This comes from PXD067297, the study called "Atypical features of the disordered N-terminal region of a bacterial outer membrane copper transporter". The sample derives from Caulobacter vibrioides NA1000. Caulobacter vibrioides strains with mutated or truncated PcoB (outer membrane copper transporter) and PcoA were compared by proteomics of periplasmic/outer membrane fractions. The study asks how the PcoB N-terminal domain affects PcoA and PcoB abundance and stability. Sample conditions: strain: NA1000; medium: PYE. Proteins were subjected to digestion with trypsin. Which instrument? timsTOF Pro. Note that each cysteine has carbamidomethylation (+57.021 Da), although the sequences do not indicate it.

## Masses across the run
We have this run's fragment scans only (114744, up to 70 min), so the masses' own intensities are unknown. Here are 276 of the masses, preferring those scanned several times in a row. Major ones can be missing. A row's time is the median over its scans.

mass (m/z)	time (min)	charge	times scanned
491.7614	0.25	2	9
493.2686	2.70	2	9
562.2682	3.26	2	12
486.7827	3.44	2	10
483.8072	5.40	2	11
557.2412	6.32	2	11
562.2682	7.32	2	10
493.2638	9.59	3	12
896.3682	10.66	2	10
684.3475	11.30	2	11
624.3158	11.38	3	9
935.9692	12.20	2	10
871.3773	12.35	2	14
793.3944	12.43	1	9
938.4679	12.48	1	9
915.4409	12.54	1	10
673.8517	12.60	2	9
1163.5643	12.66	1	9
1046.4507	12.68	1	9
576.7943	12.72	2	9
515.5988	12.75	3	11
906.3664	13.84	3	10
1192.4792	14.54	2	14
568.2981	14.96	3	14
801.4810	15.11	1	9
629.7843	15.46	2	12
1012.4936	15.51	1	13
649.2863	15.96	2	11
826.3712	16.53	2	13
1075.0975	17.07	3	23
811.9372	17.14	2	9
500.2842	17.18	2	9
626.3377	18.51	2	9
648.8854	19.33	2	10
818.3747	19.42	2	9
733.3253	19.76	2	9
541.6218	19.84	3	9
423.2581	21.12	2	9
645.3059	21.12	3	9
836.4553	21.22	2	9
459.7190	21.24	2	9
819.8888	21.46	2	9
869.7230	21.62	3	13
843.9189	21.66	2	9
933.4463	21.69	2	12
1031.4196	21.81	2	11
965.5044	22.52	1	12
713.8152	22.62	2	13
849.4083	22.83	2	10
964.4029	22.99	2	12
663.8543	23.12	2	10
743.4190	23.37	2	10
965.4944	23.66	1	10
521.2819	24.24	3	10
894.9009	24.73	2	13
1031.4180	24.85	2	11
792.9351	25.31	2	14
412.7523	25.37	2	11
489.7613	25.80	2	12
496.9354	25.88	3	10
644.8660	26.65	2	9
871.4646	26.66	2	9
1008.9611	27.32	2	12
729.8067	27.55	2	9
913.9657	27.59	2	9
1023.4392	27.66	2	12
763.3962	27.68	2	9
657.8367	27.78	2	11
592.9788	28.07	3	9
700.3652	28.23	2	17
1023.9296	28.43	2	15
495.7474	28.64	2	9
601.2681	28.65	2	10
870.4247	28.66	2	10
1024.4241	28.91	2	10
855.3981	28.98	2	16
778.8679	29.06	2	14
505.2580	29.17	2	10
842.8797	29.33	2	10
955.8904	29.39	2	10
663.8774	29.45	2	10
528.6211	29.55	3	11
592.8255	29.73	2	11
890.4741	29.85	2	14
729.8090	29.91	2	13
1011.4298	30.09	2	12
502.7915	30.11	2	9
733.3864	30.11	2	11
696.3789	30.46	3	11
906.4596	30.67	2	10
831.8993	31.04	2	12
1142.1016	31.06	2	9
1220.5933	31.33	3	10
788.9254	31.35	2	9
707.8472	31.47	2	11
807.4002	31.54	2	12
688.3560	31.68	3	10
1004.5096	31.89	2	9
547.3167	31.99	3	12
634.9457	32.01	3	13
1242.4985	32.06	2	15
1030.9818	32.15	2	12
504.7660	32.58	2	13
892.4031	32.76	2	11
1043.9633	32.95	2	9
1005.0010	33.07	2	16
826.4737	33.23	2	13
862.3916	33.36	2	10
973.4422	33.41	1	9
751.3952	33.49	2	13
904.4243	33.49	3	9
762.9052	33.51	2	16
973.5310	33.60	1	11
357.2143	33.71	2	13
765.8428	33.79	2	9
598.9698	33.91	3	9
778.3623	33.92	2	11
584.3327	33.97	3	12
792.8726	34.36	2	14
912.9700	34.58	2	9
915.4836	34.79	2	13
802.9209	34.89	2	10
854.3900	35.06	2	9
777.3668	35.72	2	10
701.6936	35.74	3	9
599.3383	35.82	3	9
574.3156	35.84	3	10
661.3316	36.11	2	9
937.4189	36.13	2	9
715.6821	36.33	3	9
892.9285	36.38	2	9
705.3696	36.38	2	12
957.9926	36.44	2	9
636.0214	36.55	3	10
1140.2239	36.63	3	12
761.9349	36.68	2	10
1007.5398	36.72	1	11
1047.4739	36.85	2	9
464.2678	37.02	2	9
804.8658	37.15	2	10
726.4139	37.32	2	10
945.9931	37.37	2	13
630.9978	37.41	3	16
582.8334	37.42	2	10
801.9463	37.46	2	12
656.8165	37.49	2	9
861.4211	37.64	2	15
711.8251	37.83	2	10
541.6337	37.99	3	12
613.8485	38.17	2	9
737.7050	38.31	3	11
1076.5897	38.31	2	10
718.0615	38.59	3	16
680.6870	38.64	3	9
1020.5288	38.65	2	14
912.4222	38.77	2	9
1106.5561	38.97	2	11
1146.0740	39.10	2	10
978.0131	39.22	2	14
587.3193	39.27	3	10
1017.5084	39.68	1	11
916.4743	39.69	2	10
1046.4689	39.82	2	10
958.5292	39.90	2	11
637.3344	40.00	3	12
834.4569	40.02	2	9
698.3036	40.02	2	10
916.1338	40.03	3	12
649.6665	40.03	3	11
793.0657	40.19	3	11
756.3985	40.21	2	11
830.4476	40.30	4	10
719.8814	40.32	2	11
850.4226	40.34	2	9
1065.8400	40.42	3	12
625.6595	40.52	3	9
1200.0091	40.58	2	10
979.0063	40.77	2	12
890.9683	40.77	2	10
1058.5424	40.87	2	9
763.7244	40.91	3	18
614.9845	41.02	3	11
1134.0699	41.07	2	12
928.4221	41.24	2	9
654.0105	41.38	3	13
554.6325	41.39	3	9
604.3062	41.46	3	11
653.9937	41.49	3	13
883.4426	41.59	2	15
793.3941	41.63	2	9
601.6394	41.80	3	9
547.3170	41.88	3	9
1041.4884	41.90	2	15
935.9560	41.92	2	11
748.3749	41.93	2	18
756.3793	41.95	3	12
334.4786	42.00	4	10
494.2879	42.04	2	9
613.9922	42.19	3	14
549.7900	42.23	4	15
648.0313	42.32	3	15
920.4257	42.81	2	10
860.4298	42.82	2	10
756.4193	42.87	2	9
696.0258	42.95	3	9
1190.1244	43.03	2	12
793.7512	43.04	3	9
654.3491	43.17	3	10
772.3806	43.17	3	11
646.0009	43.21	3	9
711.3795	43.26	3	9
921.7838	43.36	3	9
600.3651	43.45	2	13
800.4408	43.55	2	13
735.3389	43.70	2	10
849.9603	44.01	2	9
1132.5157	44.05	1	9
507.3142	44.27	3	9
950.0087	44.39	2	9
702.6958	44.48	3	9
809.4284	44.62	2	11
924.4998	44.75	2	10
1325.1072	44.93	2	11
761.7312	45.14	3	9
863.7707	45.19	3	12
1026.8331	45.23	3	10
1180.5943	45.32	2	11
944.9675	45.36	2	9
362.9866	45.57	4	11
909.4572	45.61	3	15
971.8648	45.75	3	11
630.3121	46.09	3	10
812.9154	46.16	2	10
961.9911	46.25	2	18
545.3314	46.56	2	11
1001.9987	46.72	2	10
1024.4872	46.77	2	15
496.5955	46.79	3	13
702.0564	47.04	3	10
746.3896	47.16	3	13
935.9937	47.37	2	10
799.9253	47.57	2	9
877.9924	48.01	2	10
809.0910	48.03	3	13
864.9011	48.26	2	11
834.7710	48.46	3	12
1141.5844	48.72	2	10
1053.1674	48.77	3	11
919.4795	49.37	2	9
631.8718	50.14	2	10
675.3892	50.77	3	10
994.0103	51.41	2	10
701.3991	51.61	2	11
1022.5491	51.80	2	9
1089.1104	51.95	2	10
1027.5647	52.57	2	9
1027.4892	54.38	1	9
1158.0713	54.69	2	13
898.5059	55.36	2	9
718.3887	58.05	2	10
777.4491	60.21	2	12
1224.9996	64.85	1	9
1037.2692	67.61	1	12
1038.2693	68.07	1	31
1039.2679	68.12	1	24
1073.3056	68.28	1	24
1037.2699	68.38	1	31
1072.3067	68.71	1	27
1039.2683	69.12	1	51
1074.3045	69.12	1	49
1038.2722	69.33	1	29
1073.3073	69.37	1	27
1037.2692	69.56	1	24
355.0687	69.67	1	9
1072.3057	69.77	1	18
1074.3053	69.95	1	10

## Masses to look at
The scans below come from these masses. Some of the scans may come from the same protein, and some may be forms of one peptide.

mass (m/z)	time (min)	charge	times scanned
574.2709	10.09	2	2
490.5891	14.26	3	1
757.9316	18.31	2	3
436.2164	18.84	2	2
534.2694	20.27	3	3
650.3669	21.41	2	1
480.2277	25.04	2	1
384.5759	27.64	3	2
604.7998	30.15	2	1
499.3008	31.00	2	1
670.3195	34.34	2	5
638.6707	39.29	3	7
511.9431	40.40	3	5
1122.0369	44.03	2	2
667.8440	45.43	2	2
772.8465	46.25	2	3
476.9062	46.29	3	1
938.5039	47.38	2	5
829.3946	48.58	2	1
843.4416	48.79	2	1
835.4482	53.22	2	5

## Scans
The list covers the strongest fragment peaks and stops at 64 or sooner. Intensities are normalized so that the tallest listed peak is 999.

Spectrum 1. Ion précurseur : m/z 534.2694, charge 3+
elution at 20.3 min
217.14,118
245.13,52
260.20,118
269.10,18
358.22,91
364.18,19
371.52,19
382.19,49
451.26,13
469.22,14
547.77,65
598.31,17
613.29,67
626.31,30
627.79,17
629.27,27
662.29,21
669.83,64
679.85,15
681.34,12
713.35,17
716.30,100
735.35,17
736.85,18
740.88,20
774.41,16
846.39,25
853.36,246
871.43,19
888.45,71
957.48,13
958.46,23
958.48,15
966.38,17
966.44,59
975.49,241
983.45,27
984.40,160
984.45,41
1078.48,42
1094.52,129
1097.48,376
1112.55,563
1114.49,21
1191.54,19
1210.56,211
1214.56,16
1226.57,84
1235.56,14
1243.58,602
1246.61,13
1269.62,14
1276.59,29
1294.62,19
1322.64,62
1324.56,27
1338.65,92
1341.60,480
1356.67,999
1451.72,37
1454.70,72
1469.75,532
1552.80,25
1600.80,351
Annotation: 260.20 is y2, 774.41 is y6, 888.45 is y7, 975.49 is y8, 1112.55 is y9, 1243.58 is y10, 1356.67 is y11, 1469.75 is y12, 245.13 is b2, 358.22 is b3, 626.31 is b5, 713.35 is b6, 1226.57 is b10, 1341.60 is b11, 1454.70 is b12, 871.43 is y7-17, 957.48 is y8-18, 958.46 is y8-17, 1094.52 is y9-18, 547.77 is y9-18^2+, 613.29 is y10-18^2+, 1338.65 is y11-18, 669.83 is y11-18^2+, 1324.56 is b11-17, 662.29 is b11-18^2+, 217.14 is a2, 1600.80 is precursor, 382.19 is LMH internal, 469.22 is LMHS internal, 958.48 is y8-18 iso1
Candidate: MLLMHSNNREDIK - confident

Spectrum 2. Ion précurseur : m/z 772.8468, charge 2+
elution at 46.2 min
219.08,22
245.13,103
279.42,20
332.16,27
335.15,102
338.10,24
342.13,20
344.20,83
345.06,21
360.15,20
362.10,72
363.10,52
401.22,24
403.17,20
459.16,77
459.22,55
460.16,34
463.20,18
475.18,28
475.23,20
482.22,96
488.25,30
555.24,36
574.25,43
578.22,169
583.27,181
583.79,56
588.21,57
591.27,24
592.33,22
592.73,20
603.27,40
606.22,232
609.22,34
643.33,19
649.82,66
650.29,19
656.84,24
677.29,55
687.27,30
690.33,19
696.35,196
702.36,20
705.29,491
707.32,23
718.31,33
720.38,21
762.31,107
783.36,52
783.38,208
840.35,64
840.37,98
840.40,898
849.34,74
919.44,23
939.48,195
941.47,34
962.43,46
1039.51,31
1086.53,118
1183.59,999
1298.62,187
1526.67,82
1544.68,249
Annotation: 335.15 is y2, 482.22 is y3, 583.27 is y4, 696.35 is y5, 783.38 is y6, 840.40 is y7, 939.48 is y8, 1086.53 is y9, 1183.59 is y10, 1298.62 is y11, 649.82 is y11^2+, 707.32 is y12^2+, 362.10 is b3, 459.16 is b4, 606.22 is b5, 705.29 is b6, 762.31 is b7, 849.34 is b8, 962.43 is b9, 583.79 is y10-17^2+, 588.21 is b5-18, 687.27 is b6-18, 578.22 is a5, 677.29 is a6, 1544.68 is precursor, 245.13 is PF internal, 344.20 is PFV internal, 401.22 is PFVG internal, 459.22 is DPFV internal, 475.18 is DDPF internal, 488.25 is PFVGS internal
Candidate: MDDPFVGSLTFCR - confident

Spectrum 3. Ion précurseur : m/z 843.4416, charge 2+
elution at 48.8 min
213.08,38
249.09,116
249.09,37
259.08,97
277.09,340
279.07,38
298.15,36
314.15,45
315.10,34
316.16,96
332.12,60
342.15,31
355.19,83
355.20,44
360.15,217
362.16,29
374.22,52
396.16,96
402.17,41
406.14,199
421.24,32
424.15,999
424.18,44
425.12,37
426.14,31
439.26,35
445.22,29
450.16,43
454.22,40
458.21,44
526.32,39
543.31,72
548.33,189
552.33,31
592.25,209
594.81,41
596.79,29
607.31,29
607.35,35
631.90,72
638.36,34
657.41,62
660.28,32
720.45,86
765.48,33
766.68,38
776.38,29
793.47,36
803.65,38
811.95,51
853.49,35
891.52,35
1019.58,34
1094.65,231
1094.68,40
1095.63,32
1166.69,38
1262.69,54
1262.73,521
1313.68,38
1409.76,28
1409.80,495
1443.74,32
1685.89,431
Annotation: 543.31 is y5, 1094.65 is y10, 1262.73 is y12, 1409.80 is y13, 277.09 is b2, 424.15 is b3, 592.25 is b5, 1313.68 is b12, 355.20 is y3-18, 259.08 is b2-18, 360.15 is b3-64, 406.14 is b3-18, 249.09 is a2, 396.16 is a3, 1685.89 is precursor, 316.16 is FPA internal, 439.26 is PVIE internal, 607.35 is PAPVIE internal
Candidate: M(ox)EFPAPVIEIAVEPK - fairly confident

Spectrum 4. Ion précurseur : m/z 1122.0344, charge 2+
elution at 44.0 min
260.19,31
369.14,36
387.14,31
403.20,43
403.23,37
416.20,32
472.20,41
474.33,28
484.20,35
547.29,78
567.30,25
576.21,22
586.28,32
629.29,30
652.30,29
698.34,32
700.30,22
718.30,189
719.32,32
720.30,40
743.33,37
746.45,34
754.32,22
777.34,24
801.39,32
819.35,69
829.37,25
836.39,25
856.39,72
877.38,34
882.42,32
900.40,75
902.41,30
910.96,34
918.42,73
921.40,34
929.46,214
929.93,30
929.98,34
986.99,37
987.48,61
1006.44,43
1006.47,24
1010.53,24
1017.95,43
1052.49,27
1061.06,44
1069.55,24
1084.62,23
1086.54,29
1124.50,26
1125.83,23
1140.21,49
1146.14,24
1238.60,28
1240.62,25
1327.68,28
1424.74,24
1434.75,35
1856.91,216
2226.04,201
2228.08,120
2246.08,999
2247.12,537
Annotation: 260.19 is y2, 474.33 is y4, 746.45 is y7, 1238.60 is y11, 1424.74 is y13, 1856.91 is y17, 1086.54 is y20^2+, 387.14 is b4, 484.20 is b5, 718.30 is b7, 819.35 is b8, 918.42 is b9, 369.14 is b4-18, 700.30 is b7-18, 900.40 is b9-18
Candidate: AAEDPSFTVSTDFESGQTILK - confident

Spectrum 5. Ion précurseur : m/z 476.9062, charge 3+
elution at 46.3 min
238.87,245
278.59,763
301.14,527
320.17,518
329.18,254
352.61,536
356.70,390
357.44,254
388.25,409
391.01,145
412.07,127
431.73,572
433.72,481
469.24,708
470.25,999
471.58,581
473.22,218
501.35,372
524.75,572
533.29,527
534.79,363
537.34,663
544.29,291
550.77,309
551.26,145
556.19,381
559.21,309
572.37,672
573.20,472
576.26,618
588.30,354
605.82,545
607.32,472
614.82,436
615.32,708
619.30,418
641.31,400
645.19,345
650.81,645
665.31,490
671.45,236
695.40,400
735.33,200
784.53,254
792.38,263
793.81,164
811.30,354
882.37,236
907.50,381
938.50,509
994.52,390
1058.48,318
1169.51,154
Annotation: 388.25 is y4, 501.35 is y5, 572.37 is y6, 671.45 is y7, 784.53 is y8, 994.52 is y10, 533.29 is y11^2+, 614.82 is y12^2+, 645.19 is b6, 1169.51 is b12, 605.82 is y12-18^2+
Candidate: EAYAGDIVALAGLK and a calcium ion in place of two protons (+37.947 Da), position not fixed by the fragments - fairly confident

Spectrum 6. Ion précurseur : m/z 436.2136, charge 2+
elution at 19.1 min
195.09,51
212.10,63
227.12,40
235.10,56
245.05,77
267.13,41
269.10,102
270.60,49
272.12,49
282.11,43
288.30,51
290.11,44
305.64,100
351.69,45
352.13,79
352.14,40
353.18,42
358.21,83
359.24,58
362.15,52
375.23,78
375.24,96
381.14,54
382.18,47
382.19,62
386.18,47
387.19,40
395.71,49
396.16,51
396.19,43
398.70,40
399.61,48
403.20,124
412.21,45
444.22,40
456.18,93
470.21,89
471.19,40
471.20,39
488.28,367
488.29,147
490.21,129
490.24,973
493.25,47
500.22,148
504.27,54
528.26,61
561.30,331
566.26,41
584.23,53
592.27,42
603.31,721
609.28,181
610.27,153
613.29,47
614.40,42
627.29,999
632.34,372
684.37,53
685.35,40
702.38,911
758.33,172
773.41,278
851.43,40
Annotation: 403.20 is y3, 490.24 is y4, 627.29 is y5, 758.33 is y6, 382.19 is b3, 386.18 is y3-17, 609.28 is y5-18, 610.27 is y5-17, 305.64 is y5-17^2+, 227.12 is b2-18
Candidate: LMHSNNR - fairly confident

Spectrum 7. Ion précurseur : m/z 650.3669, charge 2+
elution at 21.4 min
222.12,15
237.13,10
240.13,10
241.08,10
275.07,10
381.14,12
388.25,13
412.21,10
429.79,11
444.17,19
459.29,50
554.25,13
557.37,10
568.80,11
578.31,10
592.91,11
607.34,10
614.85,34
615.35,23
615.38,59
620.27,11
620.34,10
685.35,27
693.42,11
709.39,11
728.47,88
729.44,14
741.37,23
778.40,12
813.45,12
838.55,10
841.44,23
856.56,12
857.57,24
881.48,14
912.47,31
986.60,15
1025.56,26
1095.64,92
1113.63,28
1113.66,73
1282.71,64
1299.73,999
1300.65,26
Annotation: 388.25 is y3, 459.29 is y4, 615.38 is y6, 728.47 is y7, 856.56 is y8, 1113.66 is y10, 614.85 is y11^2+, 444.17 is b4, 685.35 is b6, 841.44 is b8, 912.47 is b9, 1025.56 is b10, 1095.64 is y10-18, 554.25 is b5-18, 412.21 is b8-18^2+, 568.80 is b11-17^2+, 813.45 is a8, 1299.73 is precursor
Candidate: ADQEKLGVALQK - confident

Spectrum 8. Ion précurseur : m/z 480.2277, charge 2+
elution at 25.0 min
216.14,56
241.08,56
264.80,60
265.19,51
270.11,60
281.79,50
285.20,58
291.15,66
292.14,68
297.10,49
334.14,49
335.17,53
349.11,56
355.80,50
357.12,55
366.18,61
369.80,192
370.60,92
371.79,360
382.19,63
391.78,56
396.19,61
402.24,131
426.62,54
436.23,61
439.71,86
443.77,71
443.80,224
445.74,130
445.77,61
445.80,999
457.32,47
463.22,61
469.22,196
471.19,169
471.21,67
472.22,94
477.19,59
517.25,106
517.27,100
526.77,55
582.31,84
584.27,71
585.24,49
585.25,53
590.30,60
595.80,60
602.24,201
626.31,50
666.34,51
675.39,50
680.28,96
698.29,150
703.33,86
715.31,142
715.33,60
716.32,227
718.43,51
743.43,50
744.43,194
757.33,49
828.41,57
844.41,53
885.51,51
Compared with scan 1, this peptide measures about 641.35 Da lighter. Recurring here: that scan's b5. Shifted by that mass: scan 1's y8 to 334.14 (y3 here), y9 to 471.19 (y4 here), y10 to 602.24 (y5 here), y11 to 715.31 (y6 here), y12 to 828.41 (y7 here).
Annotation: 334.14 is y3, 471.19 is y4, 602.24 is y5, 715.31 is y6, 828.41 is y7, 626.31 is b5, 698.29 is y6-17
Candidate: MLLMHSNN - fairly confident

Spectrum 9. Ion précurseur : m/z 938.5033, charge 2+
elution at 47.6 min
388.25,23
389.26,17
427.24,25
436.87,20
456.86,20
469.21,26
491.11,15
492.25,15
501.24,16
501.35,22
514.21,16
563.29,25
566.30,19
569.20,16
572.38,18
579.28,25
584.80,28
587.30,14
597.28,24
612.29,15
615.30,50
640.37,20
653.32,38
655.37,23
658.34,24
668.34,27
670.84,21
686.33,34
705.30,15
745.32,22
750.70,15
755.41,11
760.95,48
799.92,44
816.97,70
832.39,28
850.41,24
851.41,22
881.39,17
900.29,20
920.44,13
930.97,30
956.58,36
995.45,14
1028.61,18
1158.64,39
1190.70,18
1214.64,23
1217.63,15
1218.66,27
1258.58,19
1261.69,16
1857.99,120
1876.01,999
Against scan 5, this peptide measures about 447.30 Da heavier. Recurring here: that scan's y4, y5 and y6.
Annotation: 388.25 is y4, 501.35 is y5, 572.38 is y6, 956.58 is y10, 1190.70 is y12, 615.30 is b5, 686.33 is b6, 920.44 is b8, 597.28 is b5-18, 668.34 is b6-18, 799.92 is b16-18^2+, 587.30 is a5, 658.34 is a6, 1876.01 is precursor
Candidate: EDIKEAYAGDIVALAGLK - fairly confident

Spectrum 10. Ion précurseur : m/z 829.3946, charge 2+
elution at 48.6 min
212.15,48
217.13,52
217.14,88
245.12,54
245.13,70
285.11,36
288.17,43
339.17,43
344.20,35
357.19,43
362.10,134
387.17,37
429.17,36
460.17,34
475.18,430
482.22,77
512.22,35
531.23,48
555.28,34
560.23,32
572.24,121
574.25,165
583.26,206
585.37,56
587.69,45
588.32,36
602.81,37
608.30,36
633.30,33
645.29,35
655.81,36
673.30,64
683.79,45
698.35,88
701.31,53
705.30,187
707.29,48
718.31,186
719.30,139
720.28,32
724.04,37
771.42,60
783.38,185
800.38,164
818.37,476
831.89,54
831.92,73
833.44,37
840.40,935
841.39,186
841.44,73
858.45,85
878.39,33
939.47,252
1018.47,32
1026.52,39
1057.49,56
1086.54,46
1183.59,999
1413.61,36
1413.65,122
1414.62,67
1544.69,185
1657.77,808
Relative to scan 2, the neutral mass is about 113.10 Da heavier. Recurring here: scan 2's y3, y4, y6, y7, y8, y9 and y10. Shifted by that mass: scan 2's b4 to 572.24 (b5 here), b6 to 818.37 (b7 here).
Annotation: 482.22 is y3, 583.26 is y4, 783.38 is y6, 840.40 is y7, 939.47 is y8, 1086.54 is y9, 1183.59 is y10, 1413.65 is y12, 1544.69 is y13, 245.13 is b2, 475.18 is b4, 572.24 is b5, 719.30 is b6, 818.37 is b7, 1057.49 is b10-18, 217.14 is a2, 1657.77 is precursor, 362.10 is MDD internal
Candidate: IMDDPFVGSLTFCR - fairly confident

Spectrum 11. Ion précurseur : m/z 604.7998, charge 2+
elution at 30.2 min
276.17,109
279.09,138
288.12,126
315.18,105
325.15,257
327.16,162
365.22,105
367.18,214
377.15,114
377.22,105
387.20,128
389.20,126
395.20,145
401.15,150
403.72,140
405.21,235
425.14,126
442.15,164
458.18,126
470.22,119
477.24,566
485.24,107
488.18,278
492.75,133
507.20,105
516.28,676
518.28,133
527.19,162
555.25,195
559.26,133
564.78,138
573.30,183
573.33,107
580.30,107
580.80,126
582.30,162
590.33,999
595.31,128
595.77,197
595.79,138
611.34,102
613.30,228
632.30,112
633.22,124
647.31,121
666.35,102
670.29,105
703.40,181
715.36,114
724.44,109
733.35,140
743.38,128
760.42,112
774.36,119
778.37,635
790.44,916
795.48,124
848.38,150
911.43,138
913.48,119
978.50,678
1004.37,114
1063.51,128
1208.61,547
Annotation: 276.17 is y2, 477.24 is y4, 590.33 is y5, 703.40 is y6, 790.44 is y7, 978.50 is y9, 288.12 is b3, 573.30 is y5-17, 401.15 is b4-18, 488.18 is b5-18, 595.79 is precursor-18^2+, 377.15 is TGMS internal
Candidate: ETGMSLLNSTR - confident

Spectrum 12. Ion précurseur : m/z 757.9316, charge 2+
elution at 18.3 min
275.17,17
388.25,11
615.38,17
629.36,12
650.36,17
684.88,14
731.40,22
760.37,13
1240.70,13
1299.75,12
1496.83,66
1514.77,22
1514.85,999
Compared with scan 7, the neutral mass is about 215.13 Da heavier. Shared peaks include that scan's y3 and y6. Shifted by that mass: that scan's b10 to 1240.70 (b12 here).
Annotation: 275.17 is y2, 388.25 is y3, 615.38 is y6, 1299.75 is y12, 650.36 is y12^2+, 1240.70 is b12, 684.88 is b13^2+, 1514.85 is precursor
Candidate: SKADQEKLGVALQK - fairly confident

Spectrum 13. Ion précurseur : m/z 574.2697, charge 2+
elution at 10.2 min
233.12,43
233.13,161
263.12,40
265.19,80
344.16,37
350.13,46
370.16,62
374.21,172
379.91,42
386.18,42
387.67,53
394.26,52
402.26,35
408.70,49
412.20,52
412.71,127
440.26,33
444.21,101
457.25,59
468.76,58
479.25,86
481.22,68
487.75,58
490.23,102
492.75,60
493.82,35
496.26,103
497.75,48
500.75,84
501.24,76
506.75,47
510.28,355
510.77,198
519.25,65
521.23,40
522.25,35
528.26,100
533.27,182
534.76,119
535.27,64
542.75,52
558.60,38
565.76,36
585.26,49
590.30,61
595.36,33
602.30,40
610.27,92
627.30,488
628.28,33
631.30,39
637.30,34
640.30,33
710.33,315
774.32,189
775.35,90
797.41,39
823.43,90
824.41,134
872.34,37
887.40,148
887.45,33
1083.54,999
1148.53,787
Annotation: 490.23 is y4, 627.30 is y5, 774.32 is y6, 387.67 is y6^2+, 887.40 is y7, 444.21 is y7^2+, 500.75 is y8^2+, 374.21 is b3, 386.18 is y3-17, 610.27 is y5-17, 710.33 is y6-64, 457.25 is b4-64, 640.30 is b5-18, 233.13 is a2, 565.76 is precursor-17^2+
Candidate: M(ox)LLM(ox)HSNNR - confident

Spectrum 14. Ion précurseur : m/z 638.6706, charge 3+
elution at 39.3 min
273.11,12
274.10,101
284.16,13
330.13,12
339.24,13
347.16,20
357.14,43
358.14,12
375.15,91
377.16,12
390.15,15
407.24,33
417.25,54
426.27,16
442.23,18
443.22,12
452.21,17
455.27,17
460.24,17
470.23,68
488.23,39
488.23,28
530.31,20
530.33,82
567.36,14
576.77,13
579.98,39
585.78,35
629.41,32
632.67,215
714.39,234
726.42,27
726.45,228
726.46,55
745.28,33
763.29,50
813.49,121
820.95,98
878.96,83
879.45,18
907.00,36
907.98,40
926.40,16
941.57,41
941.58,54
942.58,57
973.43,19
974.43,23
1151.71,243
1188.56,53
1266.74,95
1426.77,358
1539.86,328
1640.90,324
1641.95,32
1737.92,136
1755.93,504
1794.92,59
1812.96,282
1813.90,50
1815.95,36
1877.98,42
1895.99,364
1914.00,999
Annotation: 417.25 is y3, 530.33 is y4, 726.45 is y6, 813.49 is y7, 407.24 is y7^2+, 941.58 is y8, 1151.71 is y10, 1266.74 is y11, 1426.77 is y12, 1539.86 is y13, 1640.90 is y14, 820.95 is y14^2+, 1755.93 is y15, 1812.96 is y16, 274.10 is b3, 375.15 is b4, 488.23 is b5, 763.29 is b7, 973.43 is b9, 1188.56 is b11, 567.36 is y10-18^2+, 1737.92 is y15-18, 1794.92 is y16-18, 357.14 is b4-18, 470.23 is b5-18, 745.28 is b7-18, 585.78 is b11-18^2+, 460.24 is a5, 632.67 is precursor-18^3+, 1914.00 is precursor, 284.16 is SPV internal, 339.24 is PLK internal, 426.27 is PLKS internal, 942.58 is y8 iso1, 974.43 is b9 iso1
Candidate: TGDTLCDPLKSPVILER - confident

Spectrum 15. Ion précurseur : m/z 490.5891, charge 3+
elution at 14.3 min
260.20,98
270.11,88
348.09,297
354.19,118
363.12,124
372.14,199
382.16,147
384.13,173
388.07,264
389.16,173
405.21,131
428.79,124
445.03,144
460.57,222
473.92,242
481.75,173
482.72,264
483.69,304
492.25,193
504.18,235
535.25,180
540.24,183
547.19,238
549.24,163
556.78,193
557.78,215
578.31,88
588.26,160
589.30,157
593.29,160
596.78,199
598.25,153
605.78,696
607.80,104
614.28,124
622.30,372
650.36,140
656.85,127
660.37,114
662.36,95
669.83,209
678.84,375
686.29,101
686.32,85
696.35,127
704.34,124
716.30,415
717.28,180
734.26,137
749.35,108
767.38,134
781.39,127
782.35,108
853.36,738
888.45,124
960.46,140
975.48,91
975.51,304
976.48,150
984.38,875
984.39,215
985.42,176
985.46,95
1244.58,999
Annotation: 660.37 is y5, 888.45 is y7, 975.48 is y8, 556.78 is y9^2+, 622.30 is y10^2+, 678.84 is y11^2+, 696.35 is b6, 605.78 is b10^2+, 669.83 is y11-18^2+, 596.78 is b10-18^2+
Candidate: LLMHSNNREDIK - confident

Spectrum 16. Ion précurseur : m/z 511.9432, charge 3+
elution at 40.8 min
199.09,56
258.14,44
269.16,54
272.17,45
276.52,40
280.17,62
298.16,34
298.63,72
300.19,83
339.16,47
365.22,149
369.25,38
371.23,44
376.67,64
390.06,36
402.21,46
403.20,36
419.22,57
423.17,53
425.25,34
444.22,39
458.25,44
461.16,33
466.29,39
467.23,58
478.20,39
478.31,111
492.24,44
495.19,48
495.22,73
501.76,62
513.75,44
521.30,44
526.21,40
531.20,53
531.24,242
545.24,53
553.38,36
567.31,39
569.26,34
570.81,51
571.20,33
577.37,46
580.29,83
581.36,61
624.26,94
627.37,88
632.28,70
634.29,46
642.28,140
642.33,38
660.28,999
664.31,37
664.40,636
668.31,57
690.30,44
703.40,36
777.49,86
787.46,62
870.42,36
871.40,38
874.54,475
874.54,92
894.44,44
Annotation: 365.22 is y3, 478.31 is y4, 577.37 is y5, 664.40 is y6, 777.49 is y7, 874.54 is y8, 531.24 is b5, 660.28 is b6, 870.42 is b8, 269.16 is b3-18, 642.28 is b6-18, 371.23 is SVLA internal
Candidate: KASDEEPLSVLAFK - confident

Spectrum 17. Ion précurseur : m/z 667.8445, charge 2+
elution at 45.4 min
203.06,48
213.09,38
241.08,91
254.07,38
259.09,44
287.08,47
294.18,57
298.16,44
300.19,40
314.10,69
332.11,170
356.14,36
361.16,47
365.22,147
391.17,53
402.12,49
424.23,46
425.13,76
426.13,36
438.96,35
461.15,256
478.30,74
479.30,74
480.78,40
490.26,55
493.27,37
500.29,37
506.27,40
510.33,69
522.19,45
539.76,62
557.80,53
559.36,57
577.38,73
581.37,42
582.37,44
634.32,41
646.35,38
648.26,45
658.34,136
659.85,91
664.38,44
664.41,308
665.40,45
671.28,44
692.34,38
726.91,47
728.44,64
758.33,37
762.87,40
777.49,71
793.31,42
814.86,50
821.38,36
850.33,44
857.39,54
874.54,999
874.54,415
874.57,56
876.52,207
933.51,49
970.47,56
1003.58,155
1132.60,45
Relative to scan 16, this peptide measures about 199.13 Da lighter. Shared peaks include scan 16's y3, y4, y5, y6, y7 and y8. Moved by the same mass: scan 16's b5 to 332.11 (b3 here), b6 to 461.15 (b4 here), b8 to 671.28 (b6 here).
Annotation: 294.18 is y2, 365.22 is y3, 478.30 is y4, 577.38 is y5, 664.41 is y6, 777.49 is y7, 874.54 is y8, 1003.58 is y9, 1132.60 is y10, 332.11 is b3, 461.15 is b4, 671.28 is b6, 758.33 is b7, 857.39 is b8, 970.47 is b9, 557.80 is y10-18^2+, 314.10 is b3-18, 241.08 is EE-18 internal, 259.09 is EE internal, 300.19 is LSV internal, 356.14 is EEP internal, 510.33 is PLSVL internal, 581.37 is PLSVLA internal
Candidate: SDEEPLSVLAFK - confident

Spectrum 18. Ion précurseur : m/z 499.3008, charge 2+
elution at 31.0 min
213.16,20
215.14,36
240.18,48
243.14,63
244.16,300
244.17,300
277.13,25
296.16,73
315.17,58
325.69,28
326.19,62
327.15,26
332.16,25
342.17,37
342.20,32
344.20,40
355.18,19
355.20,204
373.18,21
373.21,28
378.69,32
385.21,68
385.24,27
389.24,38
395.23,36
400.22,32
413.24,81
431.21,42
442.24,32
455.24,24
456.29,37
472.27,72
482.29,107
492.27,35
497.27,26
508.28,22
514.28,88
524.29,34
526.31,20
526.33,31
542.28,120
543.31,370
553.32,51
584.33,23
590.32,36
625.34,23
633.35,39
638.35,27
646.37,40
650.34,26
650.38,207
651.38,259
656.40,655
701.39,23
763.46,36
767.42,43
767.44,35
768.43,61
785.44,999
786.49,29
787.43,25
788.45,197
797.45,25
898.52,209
Annotation: 244.17 is y2, 373.21 is y3, 472.27 is y4, 543.31 is y5, 656.40 is y6, 785.44 is y7, 898.52 is y8, 213.16 is b2, 342.20 is b3, 355.20 is y3-18, 767.42 is y7-18, 413.24 is EIAV internal
Candidate: VIEIAVEPK - confident

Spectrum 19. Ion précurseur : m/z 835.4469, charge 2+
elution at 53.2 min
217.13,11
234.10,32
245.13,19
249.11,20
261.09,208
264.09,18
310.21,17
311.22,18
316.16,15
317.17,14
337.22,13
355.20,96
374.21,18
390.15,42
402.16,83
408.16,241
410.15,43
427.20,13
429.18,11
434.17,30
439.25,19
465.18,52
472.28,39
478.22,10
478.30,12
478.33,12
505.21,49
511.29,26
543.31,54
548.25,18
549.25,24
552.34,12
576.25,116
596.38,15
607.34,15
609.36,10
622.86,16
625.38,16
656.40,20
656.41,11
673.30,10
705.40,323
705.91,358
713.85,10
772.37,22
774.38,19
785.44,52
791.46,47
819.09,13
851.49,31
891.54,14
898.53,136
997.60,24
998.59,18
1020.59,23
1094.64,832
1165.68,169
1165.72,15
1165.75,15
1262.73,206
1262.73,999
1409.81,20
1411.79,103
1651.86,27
Against scan 3, this peptide measures about 15.99 Da lighter. Recurring here: scan 3's y5, y10, y12 and y13. Shifted by that mass: that scan's b3 to 408.16, b5 to 576.25.
Annotation: 472.28 is y4, 543.31 is y5, 656.40 is y6, 785.44 is y7, 898.53 is y8, 997.60 is y9, 1094.64 is y10, 1165.68 is y11, 1262.73 is y12, 1409.81 is y13, 705.40 is y13^2+, 261.09 is b2, 408.16 is b3, 505.21 is b4, 576.25 is b5, 673.30 is b6, 772.37 is b7, 355.20 is y3-18, 622.86 is y12-18^2+, 390.15 is b3-18, 245.13 is FP internal, 310.21 is PVI internal, 439.25 is PVIE internal, 478.30 is PAPVI internal, 552.34 is PVIEI internal, 705.91 is y13^2+ iso1
Candidate: MEFPAPVIEIAVEPK - confident

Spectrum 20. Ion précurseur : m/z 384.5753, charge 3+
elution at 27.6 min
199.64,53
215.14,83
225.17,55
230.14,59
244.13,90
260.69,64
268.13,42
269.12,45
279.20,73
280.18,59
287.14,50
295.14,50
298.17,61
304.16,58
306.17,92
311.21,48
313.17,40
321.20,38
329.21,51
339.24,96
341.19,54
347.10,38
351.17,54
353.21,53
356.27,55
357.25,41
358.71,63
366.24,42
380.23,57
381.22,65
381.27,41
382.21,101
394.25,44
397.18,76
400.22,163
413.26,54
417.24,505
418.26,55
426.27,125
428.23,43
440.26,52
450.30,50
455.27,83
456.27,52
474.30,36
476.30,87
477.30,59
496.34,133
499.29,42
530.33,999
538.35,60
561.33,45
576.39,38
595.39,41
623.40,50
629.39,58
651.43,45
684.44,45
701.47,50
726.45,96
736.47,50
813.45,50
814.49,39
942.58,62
Relative to scan 14, this peptide measures about 762.29 Da lighter. Recurring here: scan 14's y3, y4 and y6. Shifted by that mass: that scan's b11 to 426.27 (b4 here).
Annotation: 304.16 is y2, 417.24 is y3, 530.33 is y4, 629.39 is y5, 726.45 is y6, 339.24 is b3, 426.27 is b4, 400.22 is y3-17
Candidate: PLKSPVILER - confident

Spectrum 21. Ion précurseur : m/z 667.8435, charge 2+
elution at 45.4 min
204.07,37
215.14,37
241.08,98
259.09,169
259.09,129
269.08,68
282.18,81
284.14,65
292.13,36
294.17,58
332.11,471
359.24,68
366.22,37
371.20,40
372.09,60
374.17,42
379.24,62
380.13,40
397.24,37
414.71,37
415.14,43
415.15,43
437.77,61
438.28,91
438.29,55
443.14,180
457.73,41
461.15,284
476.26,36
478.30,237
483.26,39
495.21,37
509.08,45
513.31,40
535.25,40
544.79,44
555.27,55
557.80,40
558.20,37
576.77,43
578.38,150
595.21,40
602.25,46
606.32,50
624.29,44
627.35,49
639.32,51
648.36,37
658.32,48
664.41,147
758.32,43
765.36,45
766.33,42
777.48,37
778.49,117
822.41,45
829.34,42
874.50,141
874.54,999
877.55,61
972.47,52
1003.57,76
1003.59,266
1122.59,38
Same precursor as scan 17 and at about the same time. The peaks in common include that scan's b3, b4, b7, y4, y6, y7, y8 and y9.
Annotation: 478.30 is y4, 664.41 is y6, 777.48 is y7, 874.54 is y8, 437.77 is y8^2+, 1003.59 is y9, 332.11 is b3, 461.15 is b4, 558.20 is b5, 758.32 is b7, 443.14 is b4-18, 241.08 is EE-18 internal, 259.09 is EE internal
Candidate: SDEEPLSVLAFK - confident

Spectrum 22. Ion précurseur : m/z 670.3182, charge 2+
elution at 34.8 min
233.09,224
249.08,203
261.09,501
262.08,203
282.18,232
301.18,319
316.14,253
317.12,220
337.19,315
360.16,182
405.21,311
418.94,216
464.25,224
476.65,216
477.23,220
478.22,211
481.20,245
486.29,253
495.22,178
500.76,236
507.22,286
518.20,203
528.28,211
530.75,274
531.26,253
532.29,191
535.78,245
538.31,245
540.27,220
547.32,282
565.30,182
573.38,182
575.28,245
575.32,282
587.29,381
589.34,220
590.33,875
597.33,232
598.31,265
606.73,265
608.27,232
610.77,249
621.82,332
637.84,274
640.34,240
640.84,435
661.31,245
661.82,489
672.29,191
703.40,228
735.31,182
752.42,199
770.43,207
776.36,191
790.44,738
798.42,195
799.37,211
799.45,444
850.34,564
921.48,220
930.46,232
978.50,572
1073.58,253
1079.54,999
Relative to scan 11, the neutral mass is about 131.04 Da heavier. Shared peaks include that scan's y5, y6, y7 and y9.
Annotation: 590.33 is y5, 703.40 is y6, 790.44 is y7, 921.48 is y8, 978.50 is y9, 1079.54 is y10, 540.27 is y10^2+, 261.09 is b2, 531.26 is y10-18^2+, 233.09 is a2, 661.31 is precursor-18^2+
Candidate: METGMSLLNSTR - confident

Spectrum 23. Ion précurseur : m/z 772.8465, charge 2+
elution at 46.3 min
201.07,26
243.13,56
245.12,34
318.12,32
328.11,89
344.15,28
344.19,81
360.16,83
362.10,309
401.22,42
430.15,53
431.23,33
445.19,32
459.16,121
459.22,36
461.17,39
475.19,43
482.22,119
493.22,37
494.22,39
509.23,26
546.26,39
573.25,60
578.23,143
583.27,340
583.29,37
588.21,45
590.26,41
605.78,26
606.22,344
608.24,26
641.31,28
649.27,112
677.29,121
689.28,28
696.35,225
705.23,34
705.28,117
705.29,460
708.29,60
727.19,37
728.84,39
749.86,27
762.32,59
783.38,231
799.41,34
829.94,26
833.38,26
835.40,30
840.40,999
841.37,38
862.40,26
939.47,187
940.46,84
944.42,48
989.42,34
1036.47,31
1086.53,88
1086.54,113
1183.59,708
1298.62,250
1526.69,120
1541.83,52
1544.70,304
Same precursor as scan 2 and at about the same time. Shared peaks include scan 2's y4, y5, y6, y7, y8, y9, y10 and y11.
Annotation: 482.22 is y3, 583.27 is y4, 696.35 is y5, 783.38 is y6, 840.40 is y7, 939.47 is y8, 1086.54 is y9, 1183.59 is y10, 1298.62 is y11, 362.10 is b3, 459.16 is b4, 606.22 is b5, 705.29 is b6, 762.32 is b7, 318.12 is y2-17, 583.29 is y10-18^2+, 588.21 is b5-18, 944.42 is b9-18, 578.23 is a5, 1544.70 is precursor, 328.11 is DDP internal, 344.19 is PFV internal, 360.16 is DPF internal, 401.22 is PFVG internal, 459.22 is DPFV internal, 475.19 is DDPF internal
Candidate: MDDPFVGSLTFCR - confident

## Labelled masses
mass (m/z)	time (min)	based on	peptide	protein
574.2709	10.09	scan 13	M(ox)LLM(ox)HSNNR	fusA
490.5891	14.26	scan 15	LLMHSNNREDIK	fusA
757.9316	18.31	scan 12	SKADQEKLGVALQK	fusA
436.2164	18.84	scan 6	LMHSNNR	fusA
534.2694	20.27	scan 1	MLLMHSNNREDIK	fusA
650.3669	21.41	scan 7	ADQEKLGVALQK	fusA
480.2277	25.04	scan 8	MLLMHSNN	fusA
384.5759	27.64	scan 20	PLKSPVILER	fusA
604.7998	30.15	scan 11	ETGMSLLNSTR	fusA
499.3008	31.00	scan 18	VIEIAVEPK	fusA
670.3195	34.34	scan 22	METGMSLLNSTR	fusA
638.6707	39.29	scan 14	TGDTLCDPLKSPVILER	fusA
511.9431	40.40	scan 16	KASDEEPLSVLAFK	fusA
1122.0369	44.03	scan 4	AAEDPSFTVSTDFESGQTILK	fusA
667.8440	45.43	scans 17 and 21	SDEEPLSVLAFK	fusA
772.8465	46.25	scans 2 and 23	MDDPFVGSLTFCR	fusA
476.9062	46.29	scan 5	EAYAGDIVALAGLK with a calcium ion in place of two protons (+37.947 Da); the site is not settled	fusA
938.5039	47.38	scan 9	EDIKEAYAGDIVALAGLK	fusA
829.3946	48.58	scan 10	IMDDPFVGSLTFCR	fusA
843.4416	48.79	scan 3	M(ox)EFPAPVIEIAVEPK	fusA
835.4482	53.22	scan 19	MEFPAPVIEIAVEPK	fusA

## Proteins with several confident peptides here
- Scans 1, 2, 3, 4, 5, 6, 7, 8, 9, 10, 11, 12, 13, 14, 15, 16, 17, 18, 19, 20, 21, 22 and 23: 20 peptides of Elongation factor G (fusA, B8H414). These scans cover residues 302-329, 335-346, 355-381, 385-430 and 432-452 of its 692 residues.